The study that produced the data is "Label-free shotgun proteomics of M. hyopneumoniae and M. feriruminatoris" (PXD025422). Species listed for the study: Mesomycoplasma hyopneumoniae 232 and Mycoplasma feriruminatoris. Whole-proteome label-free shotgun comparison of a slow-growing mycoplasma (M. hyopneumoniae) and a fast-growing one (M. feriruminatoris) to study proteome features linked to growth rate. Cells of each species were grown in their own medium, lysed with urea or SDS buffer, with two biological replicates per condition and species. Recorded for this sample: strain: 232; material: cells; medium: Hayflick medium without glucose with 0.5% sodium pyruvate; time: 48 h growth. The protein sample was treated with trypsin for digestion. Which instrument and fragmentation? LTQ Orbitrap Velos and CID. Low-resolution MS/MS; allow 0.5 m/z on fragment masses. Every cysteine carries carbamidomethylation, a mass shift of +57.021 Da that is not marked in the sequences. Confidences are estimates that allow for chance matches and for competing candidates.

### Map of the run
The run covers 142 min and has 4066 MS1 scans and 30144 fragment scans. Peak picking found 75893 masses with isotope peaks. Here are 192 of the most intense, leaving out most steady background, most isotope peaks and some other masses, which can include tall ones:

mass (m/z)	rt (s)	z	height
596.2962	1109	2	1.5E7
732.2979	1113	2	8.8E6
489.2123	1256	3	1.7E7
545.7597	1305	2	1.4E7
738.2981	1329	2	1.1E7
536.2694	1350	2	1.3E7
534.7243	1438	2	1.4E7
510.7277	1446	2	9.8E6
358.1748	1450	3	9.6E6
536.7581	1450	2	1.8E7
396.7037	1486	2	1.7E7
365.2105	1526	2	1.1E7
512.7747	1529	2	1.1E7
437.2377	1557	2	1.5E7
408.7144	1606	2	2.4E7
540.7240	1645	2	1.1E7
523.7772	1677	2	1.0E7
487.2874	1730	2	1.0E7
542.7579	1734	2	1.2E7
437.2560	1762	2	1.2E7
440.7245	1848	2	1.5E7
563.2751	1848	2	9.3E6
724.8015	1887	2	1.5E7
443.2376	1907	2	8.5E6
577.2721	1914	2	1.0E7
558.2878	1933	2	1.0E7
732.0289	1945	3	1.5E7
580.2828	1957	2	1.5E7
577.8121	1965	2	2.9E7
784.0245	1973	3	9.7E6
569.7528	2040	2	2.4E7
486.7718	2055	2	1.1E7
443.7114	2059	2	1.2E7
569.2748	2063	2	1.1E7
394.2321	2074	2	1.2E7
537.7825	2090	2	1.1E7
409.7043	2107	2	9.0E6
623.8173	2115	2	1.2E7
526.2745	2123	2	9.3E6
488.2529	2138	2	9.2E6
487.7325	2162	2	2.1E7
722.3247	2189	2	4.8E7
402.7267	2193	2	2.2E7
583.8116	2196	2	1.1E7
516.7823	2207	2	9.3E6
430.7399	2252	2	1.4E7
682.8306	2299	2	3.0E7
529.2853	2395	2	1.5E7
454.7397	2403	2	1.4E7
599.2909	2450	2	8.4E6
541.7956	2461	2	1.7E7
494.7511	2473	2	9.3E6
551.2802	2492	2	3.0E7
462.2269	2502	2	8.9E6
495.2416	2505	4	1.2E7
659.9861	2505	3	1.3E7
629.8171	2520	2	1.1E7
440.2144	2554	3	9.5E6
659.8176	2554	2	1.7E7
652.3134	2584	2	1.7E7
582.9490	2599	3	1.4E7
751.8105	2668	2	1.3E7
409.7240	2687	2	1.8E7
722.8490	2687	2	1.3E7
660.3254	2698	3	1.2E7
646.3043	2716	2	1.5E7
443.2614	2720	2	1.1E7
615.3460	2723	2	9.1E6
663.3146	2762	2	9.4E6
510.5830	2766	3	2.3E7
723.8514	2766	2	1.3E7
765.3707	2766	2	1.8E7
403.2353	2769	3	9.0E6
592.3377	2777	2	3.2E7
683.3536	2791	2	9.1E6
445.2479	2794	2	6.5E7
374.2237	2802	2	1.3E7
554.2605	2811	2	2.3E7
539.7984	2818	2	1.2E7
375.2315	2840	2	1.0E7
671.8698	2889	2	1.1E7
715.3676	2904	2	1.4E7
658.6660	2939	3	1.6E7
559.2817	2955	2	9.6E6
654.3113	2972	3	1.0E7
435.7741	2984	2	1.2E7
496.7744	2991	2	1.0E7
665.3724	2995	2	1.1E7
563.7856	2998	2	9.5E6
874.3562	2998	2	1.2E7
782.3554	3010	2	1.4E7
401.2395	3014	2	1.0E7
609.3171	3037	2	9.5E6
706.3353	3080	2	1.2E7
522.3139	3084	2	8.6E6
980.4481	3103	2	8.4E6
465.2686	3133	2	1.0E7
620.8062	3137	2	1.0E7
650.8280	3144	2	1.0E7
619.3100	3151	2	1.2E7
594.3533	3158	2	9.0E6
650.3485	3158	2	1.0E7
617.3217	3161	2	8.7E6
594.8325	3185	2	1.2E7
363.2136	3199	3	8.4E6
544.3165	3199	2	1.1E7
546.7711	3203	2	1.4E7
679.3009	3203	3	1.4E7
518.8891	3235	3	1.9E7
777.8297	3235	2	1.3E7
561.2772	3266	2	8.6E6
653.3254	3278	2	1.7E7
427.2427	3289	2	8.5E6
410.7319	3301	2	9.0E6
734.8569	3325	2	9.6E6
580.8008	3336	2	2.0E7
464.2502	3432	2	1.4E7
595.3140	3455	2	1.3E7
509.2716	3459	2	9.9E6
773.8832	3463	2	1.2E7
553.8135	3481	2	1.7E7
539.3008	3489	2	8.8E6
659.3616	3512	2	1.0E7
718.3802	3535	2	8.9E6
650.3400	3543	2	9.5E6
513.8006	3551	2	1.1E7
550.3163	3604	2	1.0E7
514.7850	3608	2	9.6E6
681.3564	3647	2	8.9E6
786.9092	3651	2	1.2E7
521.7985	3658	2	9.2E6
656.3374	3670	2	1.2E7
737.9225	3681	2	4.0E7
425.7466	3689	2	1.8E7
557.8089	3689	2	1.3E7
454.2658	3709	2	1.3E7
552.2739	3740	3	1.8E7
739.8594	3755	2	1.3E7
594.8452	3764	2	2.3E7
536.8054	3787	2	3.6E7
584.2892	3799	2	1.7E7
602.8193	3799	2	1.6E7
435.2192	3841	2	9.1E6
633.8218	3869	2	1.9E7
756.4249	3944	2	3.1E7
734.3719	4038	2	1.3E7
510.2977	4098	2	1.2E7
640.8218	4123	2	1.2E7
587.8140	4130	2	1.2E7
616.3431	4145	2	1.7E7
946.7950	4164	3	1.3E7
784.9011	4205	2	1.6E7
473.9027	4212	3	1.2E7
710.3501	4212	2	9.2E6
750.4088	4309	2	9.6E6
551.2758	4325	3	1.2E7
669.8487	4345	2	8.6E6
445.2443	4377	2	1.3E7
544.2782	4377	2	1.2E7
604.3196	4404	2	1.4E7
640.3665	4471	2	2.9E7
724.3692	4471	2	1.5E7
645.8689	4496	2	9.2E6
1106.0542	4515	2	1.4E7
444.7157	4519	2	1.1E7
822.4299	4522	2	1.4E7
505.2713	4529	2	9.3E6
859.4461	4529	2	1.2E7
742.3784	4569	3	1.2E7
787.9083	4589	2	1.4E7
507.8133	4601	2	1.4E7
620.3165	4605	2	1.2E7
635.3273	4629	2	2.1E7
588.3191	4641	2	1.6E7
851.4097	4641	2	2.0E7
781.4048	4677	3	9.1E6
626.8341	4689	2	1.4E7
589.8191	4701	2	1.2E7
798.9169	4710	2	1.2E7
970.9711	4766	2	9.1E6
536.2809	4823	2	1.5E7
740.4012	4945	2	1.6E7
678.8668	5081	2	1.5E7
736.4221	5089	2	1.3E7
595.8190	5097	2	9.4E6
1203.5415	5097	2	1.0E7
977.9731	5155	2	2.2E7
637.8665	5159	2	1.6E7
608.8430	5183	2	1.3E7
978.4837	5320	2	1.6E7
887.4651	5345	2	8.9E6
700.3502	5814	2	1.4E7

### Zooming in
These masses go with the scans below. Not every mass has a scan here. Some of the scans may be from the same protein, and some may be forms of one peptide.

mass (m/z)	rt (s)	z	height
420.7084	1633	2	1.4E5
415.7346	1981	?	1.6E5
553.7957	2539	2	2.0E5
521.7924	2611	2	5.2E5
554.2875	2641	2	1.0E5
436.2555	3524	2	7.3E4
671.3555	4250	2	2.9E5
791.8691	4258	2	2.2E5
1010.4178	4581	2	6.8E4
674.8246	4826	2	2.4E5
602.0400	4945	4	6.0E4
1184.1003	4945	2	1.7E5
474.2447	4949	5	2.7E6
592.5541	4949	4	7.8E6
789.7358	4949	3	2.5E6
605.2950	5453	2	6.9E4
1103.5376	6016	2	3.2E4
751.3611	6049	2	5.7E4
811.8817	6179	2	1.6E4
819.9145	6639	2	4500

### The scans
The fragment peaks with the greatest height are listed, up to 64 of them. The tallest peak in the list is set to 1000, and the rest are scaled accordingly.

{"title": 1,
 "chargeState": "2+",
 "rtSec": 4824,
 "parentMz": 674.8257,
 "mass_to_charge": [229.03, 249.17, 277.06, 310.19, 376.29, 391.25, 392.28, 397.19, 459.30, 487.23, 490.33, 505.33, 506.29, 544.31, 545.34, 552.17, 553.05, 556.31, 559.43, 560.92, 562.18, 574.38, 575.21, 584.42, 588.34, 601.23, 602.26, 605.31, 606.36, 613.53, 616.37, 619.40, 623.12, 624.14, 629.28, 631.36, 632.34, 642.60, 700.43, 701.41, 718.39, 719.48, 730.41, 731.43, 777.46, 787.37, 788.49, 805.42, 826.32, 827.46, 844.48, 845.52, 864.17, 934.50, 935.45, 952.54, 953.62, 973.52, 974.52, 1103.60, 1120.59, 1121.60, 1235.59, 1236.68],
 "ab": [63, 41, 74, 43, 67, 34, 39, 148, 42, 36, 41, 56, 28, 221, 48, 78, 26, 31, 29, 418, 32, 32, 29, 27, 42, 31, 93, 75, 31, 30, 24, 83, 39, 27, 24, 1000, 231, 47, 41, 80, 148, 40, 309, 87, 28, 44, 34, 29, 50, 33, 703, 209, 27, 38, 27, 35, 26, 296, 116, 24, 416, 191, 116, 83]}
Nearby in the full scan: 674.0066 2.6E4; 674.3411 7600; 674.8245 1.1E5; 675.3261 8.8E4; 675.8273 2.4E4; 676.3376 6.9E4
Likeliest peptide: IDFENVSFSYK, probability 99%
Annotated peaks: 229.03 b2, 310.19 y2, 376.29 b3, 397.19 y3, 487.23 b4-H2O, 505.33 b4, 544.31 y4, 545.34 y4 M+1, 560.92 y9++, 601.23 b5-H2O, 602.26 b5-NH3, 619.40 b5, 631.36 y5, 632.34 y5 M+1, 700.43 b6-H2O, 701.41 b6-NH3, 718.39 b6, 719.48 b6 M+1, 730.41 y6, 731.43 y6 M+1, 777.46 a7, 787.37 b7-H2O, 805.42 b7, 844.48 y7, 845.52 y7 M+1, 934.50 b8-H2O, 952.54 b8, 953.62 b8 M+1, 973.52 y8, 974.52 y8 M+1, 1103.60 y9-NH3, 1120.59 y9, 1121.60 y9 M+1, 1235.59 y10, 1236.68 y10 M+1

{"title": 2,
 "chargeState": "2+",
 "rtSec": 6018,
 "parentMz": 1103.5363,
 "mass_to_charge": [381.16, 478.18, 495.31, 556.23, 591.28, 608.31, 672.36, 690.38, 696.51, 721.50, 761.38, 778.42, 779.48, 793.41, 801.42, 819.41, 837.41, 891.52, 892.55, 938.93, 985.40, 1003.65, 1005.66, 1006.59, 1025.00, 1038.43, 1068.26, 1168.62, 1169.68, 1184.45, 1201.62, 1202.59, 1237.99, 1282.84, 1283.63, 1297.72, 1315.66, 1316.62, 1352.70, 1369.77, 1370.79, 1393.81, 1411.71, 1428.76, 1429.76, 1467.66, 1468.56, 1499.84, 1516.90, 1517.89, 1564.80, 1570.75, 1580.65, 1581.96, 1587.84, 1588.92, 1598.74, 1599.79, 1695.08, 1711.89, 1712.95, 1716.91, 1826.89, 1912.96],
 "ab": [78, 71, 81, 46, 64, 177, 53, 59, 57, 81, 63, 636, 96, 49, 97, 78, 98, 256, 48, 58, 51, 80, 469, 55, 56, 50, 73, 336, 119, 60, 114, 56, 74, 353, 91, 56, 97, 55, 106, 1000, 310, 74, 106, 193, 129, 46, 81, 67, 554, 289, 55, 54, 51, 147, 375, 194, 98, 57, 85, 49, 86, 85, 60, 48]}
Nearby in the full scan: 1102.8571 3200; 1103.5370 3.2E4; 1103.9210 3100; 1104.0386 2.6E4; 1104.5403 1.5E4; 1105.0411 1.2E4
Likeliest peptide: LSSDSEAFSNYNLGLLNSFK, probability 99%
Annotated peaks: 381.16 y3, 478.18 y4-NH3, 495.31 y4, 608.31 y5, 672.36 b7-H2O, 690.38 b7, 721.50 y6, 761.38 y7-NH3, 778.42 y7, 779.48 y7 M+1, 819.41 b8-H2O, 837.41 b8, 891.52 y8, 892.55 y8 M+1, 1003.65 y18++, 1005.66 y9, 1006.59 y9 M+1, 1038.43 b10, 1168.62 y10, 1169.68 y10 M+1, 1184.45 b11-NH3, 1201.62 b11, 1202.59 b11 M+1, 1282.84 y11, 1297.72 b12-H2O, 1315.66 b12, 1316.62 b12 M+1, 1352.70 y12-NH3, 1369.77 y12, 1370.79 y12 M+1, 1411.71 b13-NH3, 1428.76 b13, 1429.76 b13 M+1, 1467.66 b14-H2O, 1468.56 b14-NH3, 1499.84 y13-NH3, 1516.90 y13, 1517.89 y13 M+1, 1580.65 b15-H2O, 1587.84 y14, 1588.92 y14 M+1, 1598.74 b15, 1599.79 b15 M+1, 1711.89 b16, 1716.91 y15, 1912.96 b18

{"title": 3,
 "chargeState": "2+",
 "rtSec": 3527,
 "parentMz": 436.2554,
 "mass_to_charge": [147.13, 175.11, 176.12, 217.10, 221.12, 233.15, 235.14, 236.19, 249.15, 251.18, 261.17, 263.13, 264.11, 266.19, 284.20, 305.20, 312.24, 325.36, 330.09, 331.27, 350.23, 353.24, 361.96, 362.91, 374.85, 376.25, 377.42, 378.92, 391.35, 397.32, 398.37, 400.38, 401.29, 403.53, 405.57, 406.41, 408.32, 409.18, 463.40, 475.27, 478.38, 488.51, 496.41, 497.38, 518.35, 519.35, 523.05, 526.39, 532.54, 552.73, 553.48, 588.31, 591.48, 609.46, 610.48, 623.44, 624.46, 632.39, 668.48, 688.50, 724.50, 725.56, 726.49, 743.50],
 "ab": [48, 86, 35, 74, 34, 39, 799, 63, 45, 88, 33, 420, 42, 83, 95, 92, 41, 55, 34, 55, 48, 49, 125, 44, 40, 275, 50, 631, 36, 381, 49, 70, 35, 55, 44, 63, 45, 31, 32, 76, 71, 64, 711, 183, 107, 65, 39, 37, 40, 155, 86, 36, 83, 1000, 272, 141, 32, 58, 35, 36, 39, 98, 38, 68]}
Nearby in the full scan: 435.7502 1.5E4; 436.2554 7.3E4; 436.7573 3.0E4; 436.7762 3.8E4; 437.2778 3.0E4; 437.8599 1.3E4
Likeliest peptide: DFLVLHK, probability 99%
Annotated peaks: 147.13 y1, 235.14 a2, 263.13 b2, 266.19 y2-H2O, 284.20 y2, 305.20 y5++, 376.25 b3, 377.42 b3 M+1, 378.92 y6++, 397.32 y3, 398.37 y3 M+1, 475.27 b4, 478.38 y4-H2O, 496.41 y4, 497.38 y4 M+1, 588.31 b5, 591.48 y5-H2O, 609.46 y5, 610.48 y5 M+1, 725.56 b6, 726.49 b6 M+1

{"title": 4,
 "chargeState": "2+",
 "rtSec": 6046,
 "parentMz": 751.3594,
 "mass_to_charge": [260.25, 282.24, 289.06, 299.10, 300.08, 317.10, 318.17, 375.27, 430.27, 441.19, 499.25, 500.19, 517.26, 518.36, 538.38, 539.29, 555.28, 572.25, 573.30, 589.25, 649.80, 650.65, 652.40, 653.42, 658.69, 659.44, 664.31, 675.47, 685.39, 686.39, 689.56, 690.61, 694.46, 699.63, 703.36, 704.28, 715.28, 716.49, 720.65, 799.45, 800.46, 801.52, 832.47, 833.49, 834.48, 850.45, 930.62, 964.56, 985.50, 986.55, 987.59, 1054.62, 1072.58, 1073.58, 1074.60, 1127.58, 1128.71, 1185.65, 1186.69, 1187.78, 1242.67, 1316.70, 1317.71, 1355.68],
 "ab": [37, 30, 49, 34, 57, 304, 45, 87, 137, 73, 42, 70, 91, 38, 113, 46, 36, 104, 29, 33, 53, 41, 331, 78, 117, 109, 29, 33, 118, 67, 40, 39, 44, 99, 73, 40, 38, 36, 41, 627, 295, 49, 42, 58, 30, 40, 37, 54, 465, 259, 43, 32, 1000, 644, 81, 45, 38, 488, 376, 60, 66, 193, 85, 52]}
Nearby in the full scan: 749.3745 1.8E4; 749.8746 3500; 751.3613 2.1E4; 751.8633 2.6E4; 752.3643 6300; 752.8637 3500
Likeliest peptide: NAMLSWFNYDLK, probability 99%
Annotated peaks: 260.25 y2, 299.10 b3-H2O, 300.08 b3-NH3, 317.10 b3, 375.27 y3, 430.27 b4, 499.25 b5-H2O, 500.19 b5-NH3, 517.26 b5, 518.36 b5 M+1, 538.38 y4, 539.29 y4 M+1, 652.40 y5, 653.42 y5 M+1, 658.69 y10++, 675.47 a6, 685.39 b6-H2O, 694.46 y11++, 703.36 b6, 704.28 b6 M+1, 799.45 y6, 800.46 y6 M+1, 832.47 b7-H2O, 833.49 b7-NH3, 834.48 b7-NH3 M+1, 850.45 b7, 964.56 b8, 985.50 y7, 986.55 y7 M+1, 1054.62 y8-H2O, 1072.58 y8, 1073.58 y8 M+1, 1127.58 b9, 1128.71 b9 M+1, 1185.65 y9, 1186.69 y9 M+1, 1242.67 b10, 1316.70 y10, 1317.71 y10 M+1, 1355.68 b11

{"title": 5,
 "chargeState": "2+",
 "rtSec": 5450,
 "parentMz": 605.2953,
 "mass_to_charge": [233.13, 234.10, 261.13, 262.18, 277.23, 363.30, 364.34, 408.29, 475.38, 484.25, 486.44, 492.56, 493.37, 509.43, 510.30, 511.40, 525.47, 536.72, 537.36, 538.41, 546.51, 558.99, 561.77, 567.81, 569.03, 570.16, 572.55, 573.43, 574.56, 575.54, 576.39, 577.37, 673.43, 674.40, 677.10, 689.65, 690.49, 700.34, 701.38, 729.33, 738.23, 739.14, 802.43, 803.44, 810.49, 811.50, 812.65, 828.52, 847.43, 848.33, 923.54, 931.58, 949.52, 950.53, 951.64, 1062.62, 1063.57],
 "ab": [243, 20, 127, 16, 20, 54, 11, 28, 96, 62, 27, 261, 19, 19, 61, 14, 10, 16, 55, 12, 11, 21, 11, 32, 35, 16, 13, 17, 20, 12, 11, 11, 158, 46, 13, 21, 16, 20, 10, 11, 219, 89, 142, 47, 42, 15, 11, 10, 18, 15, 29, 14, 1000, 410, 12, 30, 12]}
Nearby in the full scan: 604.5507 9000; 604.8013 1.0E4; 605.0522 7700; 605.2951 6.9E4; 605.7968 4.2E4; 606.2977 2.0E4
Likeliest peptide: FIFEYFSEK, probability 99%
Annotated peaks: 233.13 a2, 261.13 b2, 363.30 y3, 364.34 y3 M+1, 408.29 b3, 475.38 y7++, 510.30 y4, 511.40 y4 M+1, 537.36 b4, 538.41 b4 M+1, 673.43 y5, 674.40 y5 M+1, 802.43 y6, 803.44 y6 M+1, 949.52 y7, 950.53 y7 M+1, 1062.62 y8

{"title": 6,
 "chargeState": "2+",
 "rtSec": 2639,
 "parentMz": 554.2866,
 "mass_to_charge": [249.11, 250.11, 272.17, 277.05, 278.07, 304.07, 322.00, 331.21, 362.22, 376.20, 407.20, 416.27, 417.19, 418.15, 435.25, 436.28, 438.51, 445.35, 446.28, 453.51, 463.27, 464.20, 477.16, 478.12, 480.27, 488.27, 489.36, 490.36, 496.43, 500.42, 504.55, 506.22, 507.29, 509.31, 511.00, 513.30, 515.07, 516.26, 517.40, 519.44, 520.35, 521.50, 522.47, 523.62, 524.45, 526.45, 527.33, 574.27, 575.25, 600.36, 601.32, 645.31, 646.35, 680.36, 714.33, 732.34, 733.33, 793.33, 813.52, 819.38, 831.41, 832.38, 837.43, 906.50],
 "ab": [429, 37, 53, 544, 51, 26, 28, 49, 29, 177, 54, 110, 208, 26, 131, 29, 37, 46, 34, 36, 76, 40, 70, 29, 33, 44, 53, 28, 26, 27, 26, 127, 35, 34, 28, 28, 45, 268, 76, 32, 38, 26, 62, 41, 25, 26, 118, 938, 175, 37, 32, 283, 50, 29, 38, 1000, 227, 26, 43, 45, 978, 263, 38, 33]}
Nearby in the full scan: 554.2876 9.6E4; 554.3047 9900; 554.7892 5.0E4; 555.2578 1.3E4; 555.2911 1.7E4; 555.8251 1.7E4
Likeliest peptide: YLVSAPN[Deamidated]GTGK, probability 98%
Annotated peaks: 249.11 a2, 277.05 b2, 362.22 y4, 376.20 b3, 416.27 y9++, 435.25 a4, 463.27 b4, 477.16 y5, 478.12 y5 M+1, 506.22 a5, 516.26 b5-H2O, 517.40 b5-H2O M+1, 574.27 y6, 575.25 y6 M+1, 645.31 y7, 646.35 y7 M+1, 714.33 y8-H2O, 732.34 y8, 733.33 y8 M+1, 831.41 y9, 832.38 y9 M+1

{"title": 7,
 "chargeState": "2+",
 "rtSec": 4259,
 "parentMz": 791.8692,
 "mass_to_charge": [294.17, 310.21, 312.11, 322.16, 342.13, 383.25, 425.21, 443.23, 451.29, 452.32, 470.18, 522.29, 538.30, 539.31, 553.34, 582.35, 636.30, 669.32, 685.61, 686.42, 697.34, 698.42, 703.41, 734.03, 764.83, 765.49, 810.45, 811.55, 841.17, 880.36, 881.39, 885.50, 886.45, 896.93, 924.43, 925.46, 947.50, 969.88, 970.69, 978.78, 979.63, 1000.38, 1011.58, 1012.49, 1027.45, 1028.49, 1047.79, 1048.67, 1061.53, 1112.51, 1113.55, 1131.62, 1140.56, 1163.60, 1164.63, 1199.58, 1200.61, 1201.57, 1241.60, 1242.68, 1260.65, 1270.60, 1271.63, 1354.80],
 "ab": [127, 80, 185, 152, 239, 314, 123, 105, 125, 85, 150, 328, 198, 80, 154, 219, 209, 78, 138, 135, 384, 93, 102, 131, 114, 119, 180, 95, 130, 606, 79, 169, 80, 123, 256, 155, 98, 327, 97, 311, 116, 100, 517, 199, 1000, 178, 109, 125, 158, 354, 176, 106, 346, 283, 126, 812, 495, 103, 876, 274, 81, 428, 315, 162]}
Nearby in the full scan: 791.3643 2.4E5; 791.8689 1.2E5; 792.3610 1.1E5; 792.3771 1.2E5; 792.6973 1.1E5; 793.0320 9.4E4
Likeliest peptide: NNITLFDENPDYK, probability 99%
Annotated peaks: 310.21 y2, 342.13 b3, 383.25 y6++, 425.21 y3 or b4-H2O, 443.23 b4, 522.29 y4, 538.30 b5-H2O, 636.30 y5, 703.41 b6, 765.49 y6, 880.36 y7, 881.39 y7 M+1, 947.50 b8, 1027.45 y8, 1028.49 y8 M+1, 1061.53 b9, 1140.56 y9, 1241.60 y10, 1242.68 y10 M+1, 1354.80 y11

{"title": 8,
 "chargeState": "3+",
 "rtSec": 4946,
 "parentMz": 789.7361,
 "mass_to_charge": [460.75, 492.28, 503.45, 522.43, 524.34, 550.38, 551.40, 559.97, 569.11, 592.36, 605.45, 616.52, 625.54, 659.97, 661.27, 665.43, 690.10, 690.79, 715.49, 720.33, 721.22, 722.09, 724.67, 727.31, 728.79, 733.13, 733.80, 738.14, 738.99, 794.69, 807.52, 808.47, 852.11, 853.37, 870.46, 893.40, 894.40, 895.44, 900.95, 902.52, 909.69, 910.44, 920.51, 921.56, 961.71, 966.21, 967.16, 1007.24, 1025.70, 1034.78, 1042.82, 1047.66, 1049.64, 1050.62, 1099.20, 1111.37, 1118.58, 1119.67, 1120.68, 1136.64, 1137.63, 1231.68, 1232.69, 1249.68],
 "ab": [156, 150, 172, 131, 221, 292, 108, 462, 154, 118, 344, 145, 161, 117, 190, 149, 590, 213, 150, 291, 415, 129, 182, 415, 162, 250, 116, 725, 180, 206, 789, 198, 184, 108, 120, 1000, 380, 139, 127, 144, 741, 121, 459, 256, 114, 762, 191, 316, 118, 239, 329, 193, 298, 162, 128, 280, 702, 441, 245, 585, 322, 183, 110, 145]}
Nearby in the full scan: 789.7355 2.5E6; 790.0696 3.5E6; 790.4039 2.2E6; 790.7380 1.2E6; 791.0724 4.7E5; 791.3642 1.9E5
Likeliest peptide: AVEHLDDLPGALSELSDLHAHK, probability 99%
Annotated peaks: 492.28 y4, 550.38 b5, 551.40 b5 M+1, 559.97 b11++, 605.45 y5, 616.52 b12++ or y11-H2O++, 625.54 y11++, 659.97 b13++, 665.43 b6, 715.49 b14-H2O++, 720.33 y6, 724.67 b14++, 738.14 y14++, 794.69 y15++, 807.52 y7, 808.47 y7 M+1, 852.11 y16++, 893.40 b8, 894.40 b8 M+1, 902.52 y8-H2O, 909.69 y17++, 920.51 y8, 921.56 y8 M+1, 966.21 y18++, 1007.24 b19++, 1034.78 y19++, 1042.82 b20++, 1047.66 b10, 1049.64 y9, 1050.62 y9 M+1, 1099.20 y20++, 1111.37 b21++, 1118.58 b11, 1119.67 b11 M+1, 1136.64 y10, 1137.63 y10 M+1, 1231.68 b12, 1232.69 b12 M+1, 1249.68 y11

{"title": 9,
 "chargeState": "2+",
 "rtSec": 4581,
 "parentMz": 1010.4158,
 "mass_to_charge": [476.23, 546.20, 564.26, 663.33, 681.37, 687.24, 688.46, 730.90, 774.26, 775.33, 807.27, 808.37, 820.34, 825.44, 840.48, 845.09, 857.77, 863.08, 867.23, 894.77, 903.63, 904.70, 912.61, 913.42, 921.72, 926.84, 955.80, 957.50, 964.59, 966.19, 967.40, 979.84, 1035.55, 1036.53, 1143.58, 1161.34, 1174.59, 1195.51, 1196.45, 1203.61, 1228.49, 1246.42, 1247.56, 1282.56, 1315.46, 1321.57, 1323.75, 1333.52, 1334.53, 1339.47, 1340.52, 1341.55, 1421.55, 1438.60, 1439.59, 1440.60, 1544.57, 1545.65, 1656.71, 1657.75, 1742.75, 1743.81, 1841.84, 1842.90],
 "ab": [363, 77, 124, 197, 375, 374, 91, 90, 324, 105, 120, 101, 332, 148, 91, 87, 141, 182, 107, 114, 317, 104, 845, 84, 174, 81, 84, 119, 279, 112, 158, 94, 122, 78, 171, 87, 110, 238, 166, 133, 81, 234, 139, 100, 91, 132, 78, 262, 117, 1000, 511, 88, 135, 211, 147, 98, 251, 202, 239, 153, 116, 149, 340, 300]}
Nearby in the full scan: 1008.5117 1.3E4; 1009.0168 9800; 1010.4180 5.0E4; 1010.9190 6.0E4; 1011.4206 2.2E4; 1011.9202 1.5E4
Likeliest peptide: SYLSMVGSCCTSPNPTVC, probability 99%
Annotated peaks: 476.23 y4, 564.26 b5-H2O, 663.33 b6-H2O, 681.37 b6, 687.24 y6, 774.26 y7, 775.33 y7 M+1, 825.44 b8, 967.40 b9-H2O, 1035.55 y9, 1036.53 y9 M+1, 1195.51 y10, 1196.45 y10 M+1, 1228.49 b11-H2O, 1246.42 b11, 1247.56 b11 M+1, 1282.56 y11, 1315.46 b12-H2O, 1333.52 b12, 1334.53 b12 M+1, 1339.47 y12, 1340.52 y12 M+1, 1421.55 y13-NH3, 1438.60 y13, 1439.59 y13 M+1, 1544.57 b14, 1545.65 b14 M+1, 1656.71 y15, 1657.75 y15 M+1, 1742.75 b16, 1743.81 b16 M+1, 1841.84 b17, 1842.90 b17 M+1

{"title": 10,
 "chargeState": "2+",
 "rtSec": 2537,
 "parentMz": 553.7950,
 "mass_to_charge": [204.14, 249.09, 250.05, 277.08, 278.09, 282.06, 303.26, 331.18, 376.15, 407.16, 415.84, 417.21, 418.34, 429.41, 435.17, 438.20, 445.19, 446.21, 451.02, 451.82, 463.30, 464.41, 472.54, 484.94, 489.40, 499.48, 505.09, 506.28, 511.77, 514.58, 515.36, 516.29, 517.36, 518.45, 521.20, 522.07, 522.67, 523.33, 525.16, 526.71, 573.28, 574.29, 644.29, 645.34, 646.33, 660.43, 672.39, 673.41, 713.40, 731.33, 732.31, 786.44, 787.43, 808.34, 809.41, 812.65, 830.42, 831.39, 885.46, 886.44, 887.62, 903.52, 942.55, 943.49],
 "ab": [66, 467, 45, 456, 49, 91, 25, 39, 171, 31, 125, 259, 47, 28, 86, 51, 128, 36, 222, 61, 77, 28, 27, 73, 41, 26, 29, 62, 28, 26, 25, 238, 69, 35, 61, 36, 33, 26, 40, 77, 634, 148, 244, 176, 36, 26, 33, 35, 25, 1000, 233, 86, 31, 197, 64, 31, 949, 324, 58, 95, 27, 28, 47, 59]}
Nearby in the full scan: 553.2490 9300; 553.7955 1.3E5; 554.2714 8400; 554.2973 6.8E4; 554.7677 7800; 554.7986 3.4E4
Compared with scan 6, the neutral mass is about 0.98 Da lighter. Recurring here: scan 6's b2, b3, b4 and y9++.
Likeliest peptide: YLVSAPNGTGK, probability 95%
Annotated peaks: 204.14 y2, 249.09 a2, 277.08 b2, 376.15 b3, 415.84 y9++, 435.17 a4, 445.19 b4-H2O, 463.30 b4, 464.41 b4 M+1, 506.28 a5, 516.29 b5-H2O, 517.36 b5-H2O M+1, 573.28 y6, 574.29 y6 M+1, 644.29 y7, 713.40 y8-H2O, 731.33 y8, 732.31 y8 M+1, 830.42 y9, 831.39 y9 M+1, 885.46 b9-H2O, 886.44 b9-NH3, 887.62 b9-NH3 M+1, 903.52 b9

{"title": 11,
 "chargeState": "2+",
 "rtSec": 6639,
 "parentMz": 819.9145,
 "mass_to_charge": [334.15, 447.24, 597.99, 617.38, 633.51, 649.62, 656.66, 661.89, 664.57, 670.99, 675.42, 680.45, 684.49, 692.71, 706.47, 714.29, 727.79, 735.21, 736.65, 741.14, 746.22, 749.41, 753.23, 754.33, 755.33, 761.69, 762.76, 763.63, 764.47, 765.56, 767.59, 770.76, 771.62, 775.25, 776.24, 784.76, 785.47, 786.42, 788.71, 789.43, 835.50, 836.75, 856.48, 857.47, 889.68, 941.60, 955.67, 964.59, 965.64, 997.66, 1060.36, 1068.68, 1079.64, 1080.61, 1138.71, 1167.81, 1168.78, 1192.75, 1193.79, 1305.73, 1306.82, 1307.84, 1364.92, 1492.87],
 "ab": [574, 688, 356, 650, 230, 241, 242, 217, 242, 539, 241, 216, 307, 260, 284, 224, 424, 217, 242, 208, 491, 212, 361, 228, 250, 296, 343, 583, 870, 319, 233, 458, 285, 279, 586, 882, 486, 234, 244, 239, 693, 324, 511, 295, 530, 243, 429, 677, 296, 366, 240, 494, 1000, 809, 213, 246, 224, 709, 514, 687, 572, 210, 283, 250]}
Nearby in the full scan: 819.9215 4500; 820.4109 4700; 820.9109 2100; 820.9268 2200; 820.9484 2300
Likeliest peptide: FWLIDEAFDNIQK, probability 99%
Annotated peaks: 334.15 b2, 447.24 b3, 617.38 y5, 675.42 b5, 764.47 y6, 765.56 y6 M+1, 835.50 y7, 964.59 y8, 965.64 y8 M+1, 1079.64 y9, 1080.61 y9 M+1, 1192.75 y10, 1193.79 y10 M+1, 1305.73 y11, 1306.82 y11 M+1, 1364.92 b11, 1492.87 b12

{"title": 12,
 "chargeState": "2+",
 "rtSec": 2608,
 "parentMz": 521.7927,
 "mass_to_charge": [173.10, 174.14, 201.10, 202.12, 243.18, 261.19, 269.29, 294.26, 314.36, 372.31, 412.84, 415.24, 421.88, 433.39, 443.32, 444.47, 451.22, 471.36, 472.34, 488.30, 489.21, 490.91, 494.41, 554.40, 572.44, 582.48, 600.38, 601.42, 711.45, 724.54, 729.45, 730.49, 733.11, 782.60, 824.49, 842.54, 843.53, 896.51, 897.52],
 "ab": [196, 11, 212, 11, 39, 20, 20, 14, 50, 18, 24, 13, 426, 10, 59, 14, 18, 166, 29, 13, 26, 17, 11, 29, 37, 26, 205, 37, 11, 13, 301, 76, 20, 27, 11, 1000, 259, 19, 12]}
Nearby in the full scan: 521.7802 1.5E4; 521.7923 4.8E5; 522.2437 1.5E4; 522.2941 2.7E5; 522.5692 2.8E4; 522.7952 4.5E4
Likeliest peptide: TVLEEPINK, probability 99%
Annotated peaks: 173.10 a2, 201.10 b2, 243.18 y2-H2O, 261.19 y2, 314.36 b3, 412.84 y7-H2O++, 421.88 y7++, 443.32 b4, 444.47 b4 M+1, 471.36 y4, 472.34 y4 M+1, 554.40 b5-H2O, 572.44 b5, 582.48 y5-H2O, 600.38 y5, 601.42 y5 M+1, 729.45 y6, 730.49 y6 M+1, 782.60 b7, 842.54 y7, 843.53 y7 M+1, 896.51 b8, 897.52 b8 M+1

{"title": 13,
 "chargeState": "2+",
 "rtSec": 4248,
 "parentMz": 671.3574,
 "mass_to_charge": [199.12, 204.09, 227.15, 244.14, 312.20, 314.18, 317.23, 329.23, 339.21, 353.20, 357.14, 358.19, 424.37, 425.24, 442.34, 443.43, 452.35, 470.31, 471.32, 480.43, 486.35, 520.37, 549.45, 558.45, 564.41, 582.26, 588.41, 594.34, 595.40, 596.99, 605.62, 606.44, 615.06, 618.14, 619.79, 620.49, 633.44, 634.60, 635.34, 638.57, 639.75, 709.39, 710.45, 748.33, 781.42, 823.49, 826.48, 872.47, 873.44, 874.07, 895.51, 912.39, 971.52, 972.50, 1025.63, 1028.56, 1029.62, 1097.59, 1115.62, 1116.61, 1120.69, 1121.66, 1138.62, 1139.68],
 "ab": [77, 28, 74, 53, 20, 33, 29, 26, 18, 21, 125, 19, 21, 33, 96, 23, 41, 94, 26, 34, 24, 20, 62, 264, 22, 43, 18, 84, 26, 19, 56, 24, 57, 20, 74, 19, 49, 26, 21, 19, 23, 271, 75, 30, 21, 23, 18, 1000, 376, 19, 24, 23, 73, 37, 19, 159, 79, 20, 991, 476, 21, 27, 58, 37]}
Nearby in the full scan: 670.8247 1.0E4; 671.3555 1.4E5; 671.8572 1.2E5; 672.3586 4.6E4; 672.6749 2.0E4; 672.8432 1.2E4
Likeliest peptide: LISGVYDNYLGK, probability 99%
Annotated peaks: 204.09 y2, 227.15 b2, 314.18 b3, 317.23 y3, 353.20 b4-H2O, 442.34 a5, 452.35 b5-H2O, 470.31 b5, 471.32 b5 M+1, 480.43 y4, 486.35 y8++, 558.45 y10++, 594.34 y5, 595.40 y5 M+1, 633.44 b6, 634.60 b6 M+1, 709.39 y6, 710.45 y6 M+1, 748.33 b7, 872.47 y7, 873.44 y7 M+1, 971.52 y8, 972.50 y8 M+1, 1025.63 b9, 1028.56 y9, 1029.62 y9 M+1, 1097.59 y10-H2O, 1115.62 y10, 1116.61 y10 M+1, 1120.69 b10-H2O, 1121.66 b10-NH3, 1138.62 b10, 1139.68 b10 M+1

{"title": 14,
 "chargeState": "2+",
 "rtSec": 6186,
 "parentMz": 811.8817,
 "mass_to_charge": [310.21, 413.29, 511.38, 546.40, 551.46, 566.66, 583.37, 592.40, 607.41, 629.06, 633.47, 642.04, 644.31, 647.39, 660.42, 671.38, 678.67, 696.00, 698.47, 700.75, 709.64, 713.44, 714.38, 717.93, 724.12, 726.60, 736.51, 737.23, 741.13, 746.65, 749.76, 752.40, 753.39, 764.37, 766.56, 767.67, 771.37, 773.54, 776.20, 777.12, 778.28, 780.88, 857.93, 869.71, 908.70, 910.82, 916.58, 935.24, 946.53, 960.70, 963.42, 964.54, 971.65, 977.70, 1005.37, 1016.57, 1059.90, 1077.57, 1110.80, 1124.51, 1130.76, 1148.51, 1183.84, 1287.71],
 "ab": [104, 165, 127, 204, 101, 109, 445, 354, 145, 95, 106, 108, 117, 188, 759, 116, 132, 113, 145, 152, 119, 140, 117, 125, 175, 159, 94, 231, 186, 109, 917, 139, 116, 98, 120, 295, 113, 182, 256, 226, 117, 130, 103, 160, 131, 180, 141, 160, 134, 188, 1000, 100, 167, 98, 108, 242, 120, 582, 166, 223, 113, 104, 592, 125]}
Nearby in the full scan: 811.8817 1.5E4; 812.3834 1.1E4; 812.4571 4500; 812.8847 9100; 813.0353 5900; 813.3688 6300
Likeliest peptide: unassigned

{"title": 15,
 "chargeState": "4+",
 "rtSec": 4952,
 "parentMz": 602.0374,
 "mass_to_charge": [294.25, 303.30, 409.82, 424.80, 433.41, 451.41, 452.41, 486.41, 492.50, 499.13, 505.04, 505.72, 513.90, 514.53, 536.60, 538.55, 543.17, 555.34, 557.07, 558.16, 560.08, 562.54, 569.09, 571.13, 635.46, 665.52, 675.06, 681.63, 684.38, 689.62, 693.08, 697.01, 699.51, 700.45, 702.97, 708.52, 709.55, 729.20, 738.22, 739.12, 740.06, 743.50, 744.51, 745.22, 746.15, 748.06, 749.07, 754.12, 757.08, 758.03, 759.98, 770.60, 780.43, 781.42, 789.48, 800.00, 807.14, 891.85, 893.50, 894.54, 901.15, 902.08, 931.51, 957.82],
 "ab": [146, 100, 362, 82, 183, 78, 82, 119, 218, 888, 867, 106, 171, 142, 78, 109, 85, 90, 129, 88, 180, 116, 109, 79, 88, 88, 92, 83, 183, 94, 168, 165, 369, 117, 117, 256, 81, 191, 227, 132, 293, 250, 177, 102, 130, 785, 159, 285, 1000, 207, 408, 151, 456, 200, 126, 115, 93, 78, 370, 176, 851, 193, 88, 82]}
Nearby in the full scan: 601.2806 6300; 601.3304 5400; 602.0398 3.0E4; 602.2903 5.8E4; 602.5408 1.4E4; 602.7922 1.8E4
Likeliest peptide: unassigned

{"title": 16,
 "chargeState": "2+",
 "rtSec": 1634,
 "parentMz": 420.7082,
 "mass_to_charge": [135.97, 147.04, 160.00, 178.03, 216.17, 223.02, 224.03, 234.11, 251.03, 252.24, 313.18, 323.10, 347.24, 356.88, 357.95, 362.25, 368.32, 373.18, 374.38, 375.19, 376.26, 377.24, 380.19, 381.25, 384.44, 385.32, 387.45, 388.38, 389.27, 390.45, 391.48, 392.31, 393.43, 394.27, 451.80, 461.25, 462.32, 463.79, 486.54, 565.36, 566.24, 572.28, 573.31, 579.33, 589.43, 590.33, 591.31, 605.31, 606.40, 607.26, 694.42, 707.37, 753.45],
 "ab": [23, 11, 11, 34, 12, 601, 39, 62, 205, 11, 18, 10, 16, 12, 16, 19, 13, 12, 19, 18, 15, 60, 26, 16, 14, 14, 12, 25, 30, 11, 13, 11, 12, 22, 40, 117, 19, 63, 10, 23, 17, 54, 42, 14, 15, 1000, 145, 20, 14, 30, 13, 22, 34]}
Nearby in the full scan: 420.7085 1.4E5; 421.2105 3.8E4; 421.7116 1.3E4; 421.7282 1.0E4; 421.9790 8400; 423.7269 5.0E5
Likeliest peptide: SYENLSK, probability 99%
Annotated peaks: 135.97 imm. Y, 223.02 a2, 234.11 y2, 251.03 b2, 377.24 y6++, 380.19 b3, 461.25 y4, 462.32 y4 M+1, 572.28 y5-H2O, 590.33 y5, 591.31 y5 M+1, 607.26 b5, 753.45 y6

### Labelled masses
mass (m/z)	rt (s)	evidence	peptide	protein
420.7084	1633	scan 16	SYENLSK	pr1
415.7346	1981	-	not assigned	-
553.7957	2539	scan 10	YLVSAPNGTGK	pr1
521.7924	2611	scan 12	TVLEEPINK	pr1
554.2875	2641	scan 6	YLVSAPN[Deamidated]GTGK	pr1
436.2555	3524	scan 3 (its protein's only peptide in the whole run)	DFLVLHK	napA (rests on one peptide)
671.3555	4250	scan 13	LISGVYDNYLGK	pr1
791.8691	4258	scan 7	NNITLFDENPDYK	pr1
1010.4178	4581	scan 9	SYLSMVGSCCTSPNPTVC	-
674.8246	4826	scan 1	IDFENVSFSYK	pr1
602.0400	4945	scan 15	not assigned	-
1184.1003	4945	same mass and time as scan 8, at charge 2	AVEHLDDLPGALSELSDLHAHK	-
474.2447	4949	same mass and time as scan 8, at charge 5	AVEHLDDLPGALSELSDLHAHK	-
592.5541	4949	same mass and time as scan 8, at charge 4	AVEHLDDLPGALSELSDLHAHK	-
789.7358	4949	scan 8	AVEHLDDLPGALSELSDLHAHK	-
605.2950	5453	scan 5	FIFEYFSEK	pr1
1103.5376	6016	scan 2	LSSDSEAFSNYNLGLLNSFK	pr1
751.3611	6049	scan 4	NAMLSWFNYDLK	pr1
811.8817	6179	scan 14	not assigned	-
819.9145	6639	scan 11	FWLIDEAFDNIQK	pr1

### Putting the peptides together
- Scans 1, 2, 4, 5, 6, 7, 10, 11, 12, 13 and 16: 10 peptides of Multidrug resistance protein homolog (pr1, Q5ZZM2, Mesomycoplasma hyopneumoniae). These scans cover residues 37-45, 108-119, 185-204, 222-228, 318-337, 355-365, 371-382, 419-431 and 475-487 of its 532 residues.